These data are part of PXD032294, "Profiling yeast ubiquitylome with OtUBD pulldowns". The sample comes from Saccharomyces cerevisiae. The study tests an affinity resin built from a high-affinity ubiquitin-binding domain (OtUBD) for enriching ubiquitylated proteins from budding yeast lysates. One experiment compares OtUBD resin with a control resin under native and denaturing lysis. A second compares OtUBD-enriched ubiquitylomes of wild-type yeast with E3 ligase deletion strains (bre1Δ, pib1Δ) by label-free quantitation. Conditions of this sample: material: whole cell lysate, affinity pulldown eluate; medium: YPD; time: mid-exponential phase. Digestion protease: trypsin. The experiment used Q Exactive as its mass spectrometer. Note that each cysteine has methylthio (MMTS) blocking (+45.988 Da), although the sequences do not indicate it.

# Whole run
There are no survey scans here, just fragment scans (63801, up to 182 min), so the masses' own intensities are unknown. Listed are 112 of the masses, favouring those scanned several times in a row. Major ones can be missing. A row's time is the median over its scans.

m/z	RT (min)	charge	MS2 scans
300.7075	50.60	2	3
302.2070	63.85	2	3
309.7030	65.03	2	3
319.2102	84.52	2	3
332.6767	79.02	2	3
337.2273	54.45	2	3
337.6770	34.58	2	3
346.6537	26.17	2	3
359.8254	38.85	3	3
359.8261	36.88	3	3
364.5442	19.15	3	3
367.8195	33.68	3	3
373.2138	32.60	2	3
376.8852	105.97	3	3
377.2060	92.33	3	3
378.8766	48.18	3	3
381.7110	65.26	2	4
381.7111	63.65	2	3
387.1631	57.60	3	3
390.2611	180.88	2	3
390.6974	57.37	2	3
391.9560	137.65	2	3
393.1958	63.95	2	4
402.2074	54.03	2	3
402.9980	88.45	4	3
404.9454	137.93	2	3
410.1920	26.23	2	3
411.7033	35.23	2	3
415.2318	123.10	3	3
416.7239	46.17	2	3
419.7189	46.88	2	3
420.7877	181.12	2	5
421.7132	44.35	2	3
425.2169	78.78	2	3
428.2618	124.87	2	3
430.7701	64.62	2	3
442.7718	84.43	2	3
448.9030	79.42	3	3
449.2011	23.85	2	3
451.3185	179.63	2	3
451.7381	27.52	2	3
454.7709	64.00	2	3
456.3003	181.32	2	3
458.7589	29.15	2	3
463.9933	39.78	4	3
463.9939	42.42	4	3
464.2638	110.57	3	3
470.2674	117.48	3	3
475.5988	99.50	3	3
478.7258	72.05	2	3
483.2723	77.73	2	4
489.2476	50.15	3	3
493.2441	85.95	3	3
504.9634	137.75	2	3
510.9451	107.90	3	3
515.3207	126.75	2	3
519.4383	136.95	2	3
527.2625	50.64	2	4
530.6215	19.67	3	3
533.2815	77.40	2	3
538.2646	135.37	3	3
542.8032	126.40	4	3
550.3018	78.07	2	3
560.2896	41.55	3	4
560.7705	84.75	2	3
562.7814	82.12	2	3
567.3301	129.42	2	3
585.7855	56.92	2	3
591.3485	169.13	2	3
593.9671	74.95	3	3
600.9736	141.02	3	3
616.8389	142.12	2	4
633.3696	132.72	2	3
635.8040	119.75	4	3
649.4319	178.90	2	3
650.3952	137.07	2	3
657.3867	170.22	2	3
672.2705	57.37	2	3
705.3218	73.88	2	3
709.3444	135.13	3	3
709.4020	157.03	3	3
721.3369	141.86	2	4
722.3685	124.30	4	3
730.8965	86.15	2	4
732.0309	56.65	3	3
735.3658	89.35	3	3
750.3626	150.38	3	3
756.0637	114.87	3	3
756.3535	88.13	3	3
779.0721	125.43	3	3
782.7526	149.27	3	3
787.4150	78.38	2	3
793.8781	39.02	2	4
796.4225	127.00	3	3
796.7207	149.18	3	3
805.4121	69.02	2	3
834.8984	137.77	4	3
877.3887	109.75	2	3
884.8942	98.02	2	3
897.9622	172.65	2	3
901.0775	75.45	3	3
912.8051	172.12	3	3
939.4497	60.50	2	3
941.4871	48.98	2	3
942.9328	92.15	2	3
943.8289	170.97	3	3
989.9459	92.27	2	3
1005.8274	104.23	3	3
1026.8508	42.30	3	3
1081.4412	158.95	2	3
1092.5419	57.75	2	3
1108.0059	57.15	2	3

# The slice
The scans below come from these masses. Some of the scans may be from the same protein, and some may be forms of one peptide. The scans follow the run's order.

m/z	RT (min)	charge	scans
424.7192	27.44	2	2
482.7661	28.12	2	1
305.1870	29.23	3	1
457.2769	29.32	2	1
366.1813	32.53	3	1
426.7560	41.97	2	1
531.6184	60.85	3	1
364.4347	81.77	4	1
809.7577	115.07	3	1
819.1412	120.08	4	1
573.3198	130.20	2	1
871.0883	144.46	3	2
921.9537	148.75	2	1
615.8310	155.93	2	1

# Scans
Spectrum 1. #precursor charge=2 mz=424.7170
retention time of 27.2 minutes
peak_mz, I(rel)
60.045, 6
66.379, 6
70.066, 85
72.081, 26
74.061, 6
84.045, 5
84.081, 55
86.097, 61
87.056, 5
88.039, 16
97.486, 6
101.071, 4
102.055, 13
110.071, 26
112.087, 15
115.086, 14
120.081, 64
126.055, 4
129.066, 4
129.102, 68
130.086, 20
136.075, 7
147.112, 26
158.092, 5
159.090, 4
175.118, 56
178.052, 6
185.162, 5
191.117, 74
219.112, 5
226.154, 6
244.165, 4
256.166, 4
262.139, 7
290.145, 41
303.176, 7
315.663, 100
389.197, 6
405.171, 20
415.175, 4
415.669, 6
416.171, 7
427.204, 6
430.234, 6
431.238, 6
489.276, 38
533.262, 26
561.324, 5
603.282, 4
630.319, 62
Proposed peptide: AFPKDDR
Certainty: 95%
Assigned peaks: 70.07 -> imm P | 84.08 -> imm K-17 | 88.04 -> imm D | 112.09 -> imm R-17 | 120.08 -> imm F | 158.09 -> y1-17 | 175.12 -> y1 | 191.12 -> a2 | 219.11 -> b2 | 226.15 -> internal-PK | 290.15 -> y2 | 315.66 -> y5(2+) | 389.20 -> y6(2+) | 405.17 -> y3 | 533.26 -> y4 | 630.32 -> y5

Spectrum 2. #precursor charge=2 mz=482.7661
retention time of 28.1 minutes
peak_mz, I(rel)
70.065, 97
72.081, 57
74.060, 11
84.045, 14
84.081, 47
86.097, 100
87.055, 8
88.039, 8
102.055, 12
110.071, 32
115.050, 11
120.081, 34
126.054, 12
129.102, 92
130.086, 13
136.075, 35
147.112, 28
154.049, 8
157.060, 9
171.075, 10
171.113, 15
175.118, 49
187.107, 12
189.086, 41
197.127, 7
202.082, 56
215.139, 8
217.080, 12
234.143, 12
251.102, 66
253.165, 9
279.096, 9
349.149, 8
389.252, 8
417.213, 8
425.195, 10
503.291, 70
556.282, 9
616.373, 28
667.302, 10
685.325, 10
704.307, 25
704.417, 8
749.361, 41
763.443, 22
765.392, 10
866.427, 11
Proposed peptide: SNFINNKK
Certainty: 99%
Assigned peaks: 84.08 -> imm K-17 | 86.10 -> imm L/I | 87.06 -> imm N | 120.08 -> imm F | 129.10 -> y1-18 | 130.09 -> y1-17 | 147.11 -> y1 | 202.08 -> b2 | 349.15 -> b3 | 389.25 -> y3 | 503.29 -> y4 | 616.37 -> y5 | 763.44 -> y6

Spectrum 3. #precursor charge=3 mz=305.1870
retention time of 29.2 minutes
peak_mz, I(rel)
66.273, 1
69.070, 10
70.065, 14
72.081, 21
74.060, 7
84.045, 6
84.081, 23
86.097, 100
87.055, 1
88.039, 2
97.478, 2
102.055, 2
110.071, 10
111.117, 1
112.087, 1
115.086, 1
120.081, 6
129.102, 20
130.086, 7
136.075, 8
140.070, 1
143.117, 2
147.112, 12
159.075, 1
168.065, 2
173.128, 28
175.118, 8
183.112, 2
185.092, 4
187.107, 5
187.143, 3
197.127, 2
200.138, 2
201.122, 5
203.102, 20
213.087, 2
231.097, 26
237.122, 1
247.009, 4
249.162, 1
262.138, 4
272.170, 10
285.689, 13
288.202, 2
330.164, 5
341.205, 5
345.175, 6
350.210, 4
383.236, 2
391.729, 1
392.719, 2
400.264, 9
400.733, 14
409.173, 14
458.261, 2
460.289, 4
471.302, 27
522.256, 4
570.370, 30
Proposed peptide: ITEVAKPR
Certainty: 99%
Assigned peaks: 70.07 -> imm P | 72.08 -> imm V | 74.06 -> imm T | 84.05 -> imm E-18 | 84.08 -> imm K-17 | 86.10 -> imm L/I | 102.06 -> imm E | 112.09 -> imm R-17 | 175.12 -> y1 | 187.14 -> a2 | 197.13 -> b2-18 | 200.14 -> internal-AK | 203.10 -> internal-TE-28 | 213.09 -> internal-TE-18 | 231.10 -> internal-TE | 272.17 -> y2 | 285.69 -> y5(2+) | 330.16 -> internal-TEV | 341.21 -> y6-18(2+) | 350.21 -> y6(2+) | 383.24 -> y3-17 | 391.73 -> y7-18(2+) | 400.26 -> y3 | 400.73 -> y7(2+) | 471.30 -> y4 | 570.37 -> y5

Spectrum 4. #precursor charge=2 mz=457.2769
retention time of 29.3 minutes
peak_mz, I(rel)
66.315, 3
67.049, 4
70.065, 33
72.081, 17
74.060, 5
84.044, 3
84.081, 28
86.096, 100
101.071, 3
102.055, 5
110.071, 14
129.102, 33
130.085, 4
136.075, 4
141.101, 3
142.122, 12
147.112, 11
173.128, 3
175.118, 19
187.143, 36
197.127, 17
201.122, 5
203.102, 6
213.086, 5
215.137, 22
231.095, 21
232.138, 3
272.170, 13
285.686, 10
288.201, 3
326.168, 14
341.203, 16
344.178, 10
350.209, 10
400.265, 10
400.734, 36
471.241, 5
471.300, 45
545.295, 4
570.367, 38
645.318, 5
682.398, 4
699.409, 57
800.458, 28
Same neutral mass as scan 3, at another charge and at about the same time. Shared peaks include scan 3's y1, y2, y3, y4, y5, y5(2+), y6(2+) and y7(2+).
Proposed peptide: ITEVAKPR
Certainty: 99%
Assigned peaks: 70.07 -> imm P | 72.08 -> imm V | 74.06 -> imm T | 84.04 -> imm E-18 | 84.08 -> imm K-17 | 86.10 -> imm L/I | 102.06 -> imm E | 175.12 -> y1 | 187.14 -> a2 | 197.13 -> b2-18 | 203.10 -> internal-TE-28 | 213.09 -> internal-TE-18 | 215.14 -> b2 | 231.10 -> internal-TE | 272.17 -> y2 | 285.69 -> y5(2+) | 326.17 -> b3-18 | 341.20 -> y6-18(2+) | 344.18 -> b3 | 350.21 -> y6(2+) | 400.27 -> y3 | 400.73 -> y7(2+) | 471.30 -> y4 | 570.37 -> y5 | 699.41 -> y6 | 800.46 -> y7

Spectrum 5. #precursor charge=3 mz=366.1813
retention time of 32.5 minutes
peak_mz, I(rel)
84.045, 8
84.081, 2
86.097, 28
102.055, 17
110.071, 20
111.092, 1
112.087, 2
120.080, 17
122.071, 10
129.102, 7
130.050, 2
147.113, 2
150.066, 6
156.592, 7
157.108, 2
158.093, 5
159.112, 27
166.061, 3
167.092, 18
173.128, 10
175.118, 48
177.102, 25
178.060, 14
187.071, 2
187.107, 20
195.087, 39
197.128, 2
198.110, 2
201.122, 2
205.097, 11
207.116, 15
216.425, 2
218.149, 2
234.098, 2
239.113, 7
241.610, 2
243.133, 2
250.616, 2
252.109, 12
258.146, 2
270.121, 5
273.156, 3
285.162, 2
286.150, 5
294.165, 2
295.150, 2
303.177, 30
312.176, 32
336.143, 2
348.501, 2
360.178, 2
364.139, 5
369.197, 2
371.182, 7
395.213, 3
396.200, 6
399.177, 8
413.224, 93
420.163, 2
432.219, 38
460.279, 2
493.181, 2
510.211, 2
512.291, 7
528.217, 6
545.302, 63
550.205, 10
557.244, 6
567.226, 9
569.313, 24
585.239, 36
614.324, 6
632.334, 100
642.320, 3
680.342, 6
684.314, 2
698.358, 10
Proposed peptide: GHGFEGVTHR
Certainty: 99%
Assigned peaks: 84.05 -> imm E-18 | 102.06 -> imm E | 110.07 -> imm H | 112.09 -> imm R-17 | 120.08 -> imm F | 156.59 -> y2(2+) | 157.11 -> y1-18 | 158.09 -> y1-17 | 167.09 -> a2 | 173.13 -> internal-VT-28 | 175.12 -> y1 | 177.10 -> internal-GF-28 | 187.07 -> internal-EG | 195.09 -> b2 | 198.11 -> y3-18(2+) | 201.12 -> internal-VT | 205.10 -> internal-GF | 207.12 -> y3(2+) | 234.10 -> b3-18 | 239.11 -> internal-TH | 252.11 -> b3 | 258.15 -> internal-GVT | 285.16 -> y5(2+) | 294.17 -> y2-18 | 295.15 -> y2-17 | 312.18 -> y2 | 360.18 -> prec-18(3+) | 371.18 -> a4 | 395.21 -> y3-18 | 396.20 -> y3-17 | 399.18 -> b4 | 413.22 -> y3 | 510.21 -> b5-18 | 512.29 -> y4 | 528.22 -> b5 | 557.24 -> a6 | 567.23 -> b6-18 | 569.31 -> y5 | 585.24 -> b6 | 680.34 -> y6-18 | 684.31 -> b7 | 698.36 -> y6

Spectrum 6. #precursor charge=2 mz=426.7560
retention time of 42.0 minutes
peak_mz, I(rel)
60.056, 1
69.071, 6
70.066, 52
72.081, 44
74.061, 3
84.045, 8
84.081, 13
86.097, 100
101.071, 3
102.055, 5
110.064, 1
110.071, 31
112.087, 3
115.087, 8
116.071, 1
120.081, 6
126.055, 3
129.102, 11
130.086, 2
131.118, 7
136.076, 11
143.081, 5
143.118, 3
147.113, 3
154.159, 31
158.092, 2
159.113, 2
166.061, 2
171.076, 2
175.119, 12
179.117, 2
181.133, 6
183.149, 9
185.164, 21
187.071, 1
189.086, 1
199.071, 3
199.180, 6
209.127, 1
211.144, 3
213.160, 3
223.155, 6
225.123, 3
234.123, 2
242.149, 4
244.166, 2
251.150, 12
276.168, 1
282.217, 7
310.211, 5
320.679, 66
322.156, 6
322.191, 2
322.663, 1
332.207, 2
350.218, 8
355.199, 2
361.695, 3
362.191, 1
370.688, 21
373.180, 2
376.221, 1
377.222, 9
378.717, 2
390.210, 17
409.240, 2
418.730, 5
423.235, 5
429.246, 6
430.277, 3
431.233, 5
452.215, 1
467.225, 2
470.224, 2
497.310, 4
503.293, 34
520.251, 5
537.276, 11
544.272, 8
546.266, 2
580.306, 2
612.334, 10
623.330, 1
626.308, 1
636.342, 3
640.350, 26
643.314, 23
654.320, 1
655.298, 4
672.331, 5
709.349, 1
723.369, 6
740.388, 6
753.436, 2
Proposed peptide: VLHLNTR
Certainty: 99%
Assigned peaks: 72.08 -> imm V | 74.06 -> imm T | 86.10 -> imm L/I | 110.07 -> imm H | 112.09 -> imm R-17 | 158.09 -> y1-17 | 175.12 -> y1 | 185.16 -> a2 | 213.16 -> b2 | 223.16 -> internal-LH-28 | 251.15 -> internal-LH | 276.17 -> y2 | 320.68 -> y5(2+) | 332.21 -> b3-18 | 350.22 -> b3 | 373.18 -> y3-17 | 377.22 -> y6(2+) | 390.21 -> y3 | 503.29 -> y4 | 623.33 -> y5-17 | 640.35 -> y5 | 753.44 -> y6

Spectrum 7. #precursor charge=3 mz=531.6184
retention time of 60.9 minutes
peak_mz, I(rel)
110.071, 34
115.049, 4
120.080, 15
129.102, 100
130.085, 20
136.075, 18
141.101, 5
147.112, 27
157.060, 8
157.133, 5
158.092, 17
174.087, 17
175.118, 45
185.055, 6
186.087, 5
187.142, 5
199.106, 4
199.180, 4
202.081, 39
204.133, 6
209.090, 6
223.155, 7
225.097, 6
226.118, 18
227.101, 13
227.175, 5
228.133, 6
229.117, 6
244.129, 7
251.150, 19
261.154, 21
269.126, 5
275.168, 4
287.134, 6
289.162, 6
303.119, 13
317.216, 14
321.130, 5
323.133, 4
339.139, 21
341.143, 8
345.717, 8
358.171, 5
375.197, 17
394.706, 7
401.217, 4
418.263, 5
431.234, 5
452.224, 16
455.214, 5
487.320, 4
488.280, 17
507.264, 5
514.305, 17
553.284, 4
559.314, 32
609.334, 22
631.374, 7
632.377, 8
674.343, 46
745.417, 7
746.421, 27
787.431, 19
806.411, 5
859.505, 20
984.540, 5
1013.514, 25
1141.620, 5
Proposed peptide: NSHIKPELDALNNK
Certainty: 99%
Assigned peaks: 110.07 -> imm H | 129.10 -> y1-18 | 130.09 -> y1-17 | 147.11 -> y1 | 174.09 -> a2 | 185.06 -> b2-17 | 199.11 -> internal-PE-28 | 202.08 -> b2 | 209.09 -> internal-PE-18 | 223.16 -> internal-HI-28 | 225.10 -> internal-SH | 227.10 -> internal-PE | 228.13 -> internal-LN | 229.12 -> internal-LD | 244.13 -> y2-17 | 251.15 -> internal-HI | 261.15 -> y2 | 321.13 -> b3-18 | 339.14 -> b3 | 358.17 -> y3-17 | 375.20 -> y3 | 394.71 -> b7-18(2+) | 452.22 -> b4 | 455.21 -> internal-PELD | 488.28 -> y4 | 507.26 -> y9(2+) | 553.28 -> b10(2+) | 559.31 -> y5 | 674.34 -> y6 | 787.43 -> y7 | 806.41 -> b7 | 1013.51 -> y9 | 1141.62 -> y10

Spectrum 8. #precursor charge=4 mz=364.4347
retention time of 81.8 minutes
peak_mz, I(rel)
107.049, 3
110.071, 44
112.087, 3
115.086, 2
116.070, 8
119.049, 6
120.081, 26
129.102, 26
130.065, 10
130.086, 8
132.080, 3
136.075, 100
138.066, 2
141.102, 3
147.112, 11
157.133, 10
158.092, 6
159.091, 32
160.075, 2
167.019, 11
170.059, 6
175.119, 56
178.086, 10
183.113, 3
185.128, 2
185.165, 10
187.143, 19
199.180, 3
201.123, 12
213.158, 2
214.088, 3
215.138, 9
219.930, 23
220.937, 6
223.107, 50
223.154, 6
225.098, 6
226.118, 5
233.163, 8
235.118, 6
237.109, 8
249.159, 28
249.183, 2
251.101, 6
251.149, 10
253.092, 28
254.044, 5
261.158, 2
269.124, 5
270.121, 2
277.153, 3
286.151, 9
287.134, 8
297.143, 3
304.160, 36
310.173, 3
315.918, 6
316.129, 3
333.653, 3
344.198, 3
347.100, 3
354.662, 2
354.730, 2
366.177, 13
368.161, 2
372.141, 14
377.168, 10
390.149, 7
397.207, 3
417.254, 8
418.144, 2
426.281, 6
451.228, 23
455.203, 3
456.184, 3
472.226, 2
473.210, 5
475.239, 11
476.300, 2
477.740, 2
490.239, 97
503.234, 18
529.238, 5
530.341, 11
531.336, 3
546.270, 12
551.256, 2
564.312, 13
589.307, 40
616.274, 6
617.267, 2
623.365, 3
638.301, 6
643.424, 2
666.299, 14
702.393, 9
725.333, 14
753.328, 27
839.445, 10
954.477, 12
Proposed peptide: SYLHDHIVWER
Certainty: 99%
Assigned peaks: 110.07 -> imm H | 112.09 -> imm R-17 | 136.08 -> imm Y | 158.09 -> y1-17 | 159.09 -> imm W | 175.12 -> y1 | 185.17 -> internal-IV-28 | 213.16 -> internal-IV | 223.11 -> a2 | 223.15 -> internal-LH-28 | 225.10 -> internal-HD-28 | 237.11 -> y3-17(2+) | 249.16 -> internal-YL-28 | 251.10 -> b2 | 251.15 -> internal-LH | 253.09 -> internal-HD | 277.15 -> internal-YL | 286.15 -> y2-18 | 287.13 -> y2-17 | 304.16 -> y2 | 316.13 -> internal-WE | 366.18 -> internal-LHD | 368.16 -> b6-18(2+) | 377.17 -> b6(2+) | 390.15 -> internal-HDH | 472.23 -> y3-18 | 473.21 -> y3-17 | 477.74 -> y7(2+) | 490.24 -> y3 | 503.23 -> internal-LHDH | 529.24 -> internal-YLHD | 546.27 -> y8(2+) | 589.31 -> y4 | 616.27 -> b5 | 702.39 -> y5 | 725.33 -> a6 | 753.33 -> b6 | 839.45 -> y6 | 954.48 -> y7

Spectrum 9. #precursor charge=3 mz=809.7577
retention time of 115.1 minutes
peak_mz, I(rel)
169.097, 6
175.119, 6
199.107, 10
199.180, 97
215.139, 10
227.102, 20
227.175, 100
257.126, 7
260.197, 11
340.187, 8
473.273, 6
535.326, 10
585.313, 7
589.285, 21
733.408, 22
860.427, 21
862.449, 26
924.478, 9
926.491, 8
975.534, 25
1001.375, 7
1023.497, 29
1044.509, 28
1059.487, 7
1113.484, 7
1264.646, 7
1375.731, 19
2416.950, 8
Proposed peptide: LILPEENNESEALIESKEEIK
Certainty: 90%
Assigned peaks: 199.11 -> internal-PE-28 | 199.18 -> a2 | 227.10 -> internal-PE | 227.18 -> b2 | 260.20 -> y2 | 340.19 -> internal-LPE | 733.41 -> y6 | 862.45 -> y7 | 975.53 -> y8 | 1044.51 -> y18(2+) | 1375.73 -> y12

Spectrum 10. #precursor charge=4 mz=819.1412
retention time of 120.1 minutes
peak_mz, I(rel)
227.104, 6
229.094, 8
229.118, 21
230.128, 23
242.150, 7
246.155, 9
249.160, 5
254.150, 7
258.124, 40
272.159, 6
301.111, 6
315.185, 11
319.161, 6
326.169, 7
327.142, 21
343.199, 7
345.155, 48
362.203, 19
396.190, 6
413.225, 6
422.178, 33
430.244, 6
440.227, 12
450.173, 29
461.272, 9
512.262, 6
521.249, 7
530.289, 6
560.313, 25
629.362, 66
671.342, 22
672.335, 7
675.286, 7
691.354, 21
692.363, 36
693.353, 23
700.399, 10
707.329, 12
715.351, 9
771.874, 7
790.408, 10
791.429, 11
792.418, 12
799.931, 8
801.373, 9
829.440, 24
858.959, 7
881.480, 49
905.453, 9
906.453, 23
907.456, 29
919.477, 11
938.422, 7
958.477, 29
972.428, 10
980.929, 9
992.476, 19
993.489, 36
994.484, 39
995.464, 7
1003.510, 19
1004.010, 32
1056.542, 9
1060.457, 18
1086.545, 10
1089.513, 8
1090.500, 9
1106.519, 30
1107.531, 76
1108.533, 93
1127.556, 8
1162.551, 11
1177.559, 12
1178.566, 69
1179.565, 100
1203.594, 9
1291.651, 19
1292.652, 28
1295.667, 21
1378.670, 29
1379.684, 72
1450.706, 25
Proposed peptide: YSNNFEGEAPHVYHEVSIIQEEAPAVSQK picked at isotope +1
Certainty: 80%
Other possibilities: YSN[+0.9840]NFEGEAPHVYHEVSIIQEEAPAVSQK (5%)
Assigned peaks for the leading candidate: 315.19 -> y6(2+) | 362.20 -> y3 | 461.27 -> y4 | 629.36 -> y6 | 700.40 -> y7 | 829.44 -> y8 | 958.48 -> y9 | 980.93 -> b17(2+) | 1086.55 -> y10

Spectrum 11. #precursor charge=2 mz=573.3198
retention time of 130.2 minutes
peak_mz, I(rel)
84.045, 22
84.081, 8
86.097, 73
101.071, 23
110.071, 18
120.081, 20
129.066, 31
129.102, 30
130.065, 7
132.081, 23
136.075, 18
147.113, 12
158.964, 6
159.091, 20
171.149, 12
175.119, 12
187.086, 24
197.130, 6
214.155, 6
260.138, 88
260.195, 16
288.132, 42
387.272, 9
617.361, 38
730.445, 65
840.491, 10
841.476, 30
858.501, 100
Proposed peptide: TWQLTELVR
Certainty: 99%
Assigned peaks: 84.05 -> imm E-18 | 86.10 -> imm L/I | 101.07 -> imm Q | 159.09 -> imm W | 175.12 -> y1 | 260.14 -> a2 | 288.13 -> b2 | 387.27 -> y3 | 617.36 -> y5 | 730.45 -> y6 | 840.49 -> y7-18 | 841.48 -> y7-17 | 858.50 -> y7

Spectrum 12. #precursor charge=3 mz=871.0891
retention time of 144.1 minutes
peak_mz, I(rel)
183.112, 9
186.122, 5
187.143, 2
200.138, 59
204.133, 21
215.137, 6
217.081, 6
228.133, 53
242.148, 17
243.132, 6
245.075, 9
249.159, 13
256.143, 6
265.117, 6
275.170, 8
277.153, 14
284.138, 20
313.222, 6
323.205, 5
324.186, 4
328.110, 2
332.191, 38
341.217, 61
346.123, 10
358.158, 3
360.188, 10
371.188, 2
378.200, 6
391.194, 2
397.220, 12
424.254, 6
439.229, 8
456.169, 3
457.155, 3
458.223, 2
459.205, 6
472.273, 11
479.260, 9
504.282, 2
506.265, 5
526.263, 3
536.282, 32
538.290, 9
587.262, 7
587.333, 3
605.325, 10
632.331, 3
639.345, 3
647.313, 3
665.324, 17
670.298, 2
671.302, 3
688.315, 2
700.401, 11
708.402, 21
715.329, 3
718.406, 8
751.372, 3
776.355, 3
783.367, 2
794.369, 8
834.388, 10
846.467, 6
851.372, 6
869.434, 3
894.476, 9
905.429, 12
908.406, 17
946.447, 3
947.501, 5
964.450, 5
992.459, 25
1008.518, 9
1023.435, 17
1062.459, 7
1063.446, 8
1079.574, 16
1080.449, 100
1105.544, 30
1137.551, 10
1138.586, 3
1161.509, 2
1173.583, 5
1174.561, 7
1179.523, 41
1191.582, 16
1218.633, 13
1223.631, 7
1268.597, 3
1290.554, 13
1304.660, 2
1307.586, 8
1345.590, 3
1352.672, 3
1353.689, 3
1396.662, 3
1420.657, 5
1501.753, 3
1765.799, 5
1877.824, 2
Proposed peptide: NLIYTLQTDELQVGDNEEGFGAGK
Certainty: 99%
Assigned peaks: 186.12 -> y2-18 | 187.14 -> internal-TL-28 | 200.14 -> a2 | 204.13 -> y2 | 215.14 -> internal-TL | 217.08 -> internal-TD | 228.13 -> b2 | 242.15 -> internal-LQ | 243.13 -> internal-EL | 245.08 -> internal-DE | 249.16 -> internal-IY-28 | 265.12 -> internal-YT | 275.17 -> y3 | 277.15 -> internal-IY | 313.22 -> a3 | 323.21 -> b3-18 | 324.19 -> b3-17 | 328.11 -> internal-TDE-18 | 332.19 -> y4 | 341.22 -> b3 | 346.12 -> internal-TDE | 358.16 -> internal-DEL | 360.19 -> internal-IYT-18 | 371.19 -> internal-ELQ | 378.20 -> internal-IYT | 458.22 -> internal-LQTD | 459.21 -> internal-TDEL | 479.26 -> y5 | 504.28 -> b4 | 536.28 -> y6 | 605.33 -> b5 | 647.31 -> y7-18 | 665.32 -> y7 | 700.40 -> b6-18 | 718.41 -> b6 | 776.36 -> y8-18 | 794.37 -> y8 | 846.47 -> b7 | 908.41 -> y9 | 947.50 -> b8 | 1023.44 -> y10 | 1062.46 -> y11-18 | 1080.45 -> y11 | 1161.51 -> y12-18 | 1173.58 -> b10-18 | 1174.56 -> b10-17 | 1179.52 -> y12 | 1191.58 -> b10 | 1290.55 -> y13-17 | 1304.66 -> b11 | 1307.59 -> y13 | 1420.66 -> y14 | 1765.80 -> y17

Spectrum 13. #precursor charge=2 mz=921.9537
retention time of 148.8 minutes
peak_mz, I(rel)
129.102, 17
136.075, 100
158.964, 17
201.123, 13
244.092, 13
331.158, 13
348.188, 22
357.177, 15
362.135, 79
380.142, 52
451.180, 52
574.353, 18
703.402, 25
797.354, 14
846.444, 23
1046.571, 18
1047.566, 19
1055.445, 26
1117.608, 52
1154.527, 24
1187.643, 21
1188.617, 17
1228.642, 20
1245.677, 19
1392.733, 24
Proposed peptide: DTYAFQAETIELLNSK
Certainty: 90%
Assigned peaks: 129.10 -> y1-18 | 136.08 -> imm Y | 331.16 -> y3-17 | 348.19 -> y3 | 362.14 -> b3-18 | 380.14 -> b3 | 451.18 -> b4 | 574.35 -> y5 | 703.40 -> y6 | 797.35 -> b7 | 1046.57 -> y9 | 1047.57 -> y9+i | 1117.61 -> y10 | 1228.64 -> y11-17 | 1245.68 -> y11 | 1392.73 -> y12

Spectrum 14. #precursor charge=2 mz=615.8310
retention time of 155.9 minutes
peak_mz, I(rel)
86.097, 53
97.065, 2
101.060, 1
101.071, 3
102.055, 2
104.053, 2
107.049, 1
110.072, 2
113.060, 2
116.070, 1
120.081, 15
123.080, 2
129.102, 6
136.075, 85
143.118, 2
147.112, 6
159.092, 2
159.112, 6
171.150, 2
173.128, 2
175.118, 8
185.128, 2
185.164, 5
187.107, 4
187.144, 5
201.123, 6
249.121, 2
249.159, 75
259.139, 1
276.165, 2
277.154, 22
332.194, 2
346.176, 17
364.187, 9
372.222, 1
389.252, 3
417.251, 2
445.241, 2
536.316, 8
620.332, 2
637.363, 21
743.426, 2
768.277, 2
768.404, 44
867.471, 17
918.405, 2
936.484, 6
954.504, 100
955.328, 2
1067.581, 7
Proposed peptide: YLSVMTFLTR
Certainty: 99%
Assigned peaks: 86.10 -> imm L/I | 104.05 -> imm M | 120.08 -> imm F | 136.08 -> imm Y | 159.11 -> internal-SV-28 | 173.13 -> internal-LS-28 | 175.12 -> y1 | 187.11 -> internal-SV | 201.12 -> internal-LS | 249.12 -> internal-TF | 249.16 -> a2 | 259.14 -> b2-18 | 276.17 -> y2 | 277.15 -> b2 | 346.18 -> b3-18 | 364.19 -> b3 | 372.22 -> y3-17 | 389.25 -> y3 | 445.24 -> b4-18 | 536.32 -> y4 | 620.33 -> y5-17 | 637.36 -> y5 | 768.40 -> y6 | 867.47 -> y7 | 936.48 -> y8-18 | 954.50 -> y8 | 1067.58 -> y9

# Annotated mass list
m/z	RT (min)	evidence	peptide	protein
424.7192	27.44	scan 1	AFPKDDR	RPL3
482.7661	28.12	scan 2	SNFINNKK	OXA1
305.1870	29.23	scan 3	ITEVAKPR	OXA1
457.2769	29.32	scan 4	ITEVAKPR	OXA1
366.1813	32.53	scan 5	GHGFEGVTHR	RPL3
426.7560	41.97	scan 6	VLHLNTR	PHO90
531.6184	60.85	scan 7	NSHIKPELDALNNK	OXA1
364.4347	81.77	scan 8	SYLHDHIVWER	PHO90 (or a close relative)
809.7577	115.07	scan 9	LILPEENNESEALIESKEEIK	SEC3
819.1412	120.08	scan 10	YSNNFEGEAPHVYHEVSIIQEEAPAVSQK picked at isotope +1 (uncertain)	SEC3
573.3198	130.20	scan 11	TWQLTELVR	SEC3
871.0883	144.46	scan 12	NLIYTLQTDELQVGDNEEGFGAGK	PHO90
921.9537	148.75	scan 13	DTYAFQAETIELLNSK	PHO90
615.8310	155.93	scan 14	YLSVMTFLTR	PHO90

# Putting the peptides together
- Scans 1 and 5: 2 peptides of Large ribosomal subunit protein uL3 (RPL3, P14126). These scans cover residues 31-37 and 223-232 of its 387 residues.
- Scans 2, 3, 4 and 7: 3 peptides of Mitochondrial inner membrane protein OXA1 (OXA1, P39952). These scans cover residues 157-170, 327-334 and 395-402 of its 402 residues.
- Scans 6, 8, 12, 13 and 14: 5 peptides of Low-affinity phosphate transporter PHO90 (PHO90, P39535). These scans cover residues 27-50, 277-283, 295-310, 337-347 and 841-850 of its 881 residues. 1 of the peptides could also come from a close relative.
- Scans 9, 10 and 11: 3 peptides of Exocyst complex component SEC3 (SEC3, P33332). These scans cover residues 169-177 and 568-617 of its 1336 residues.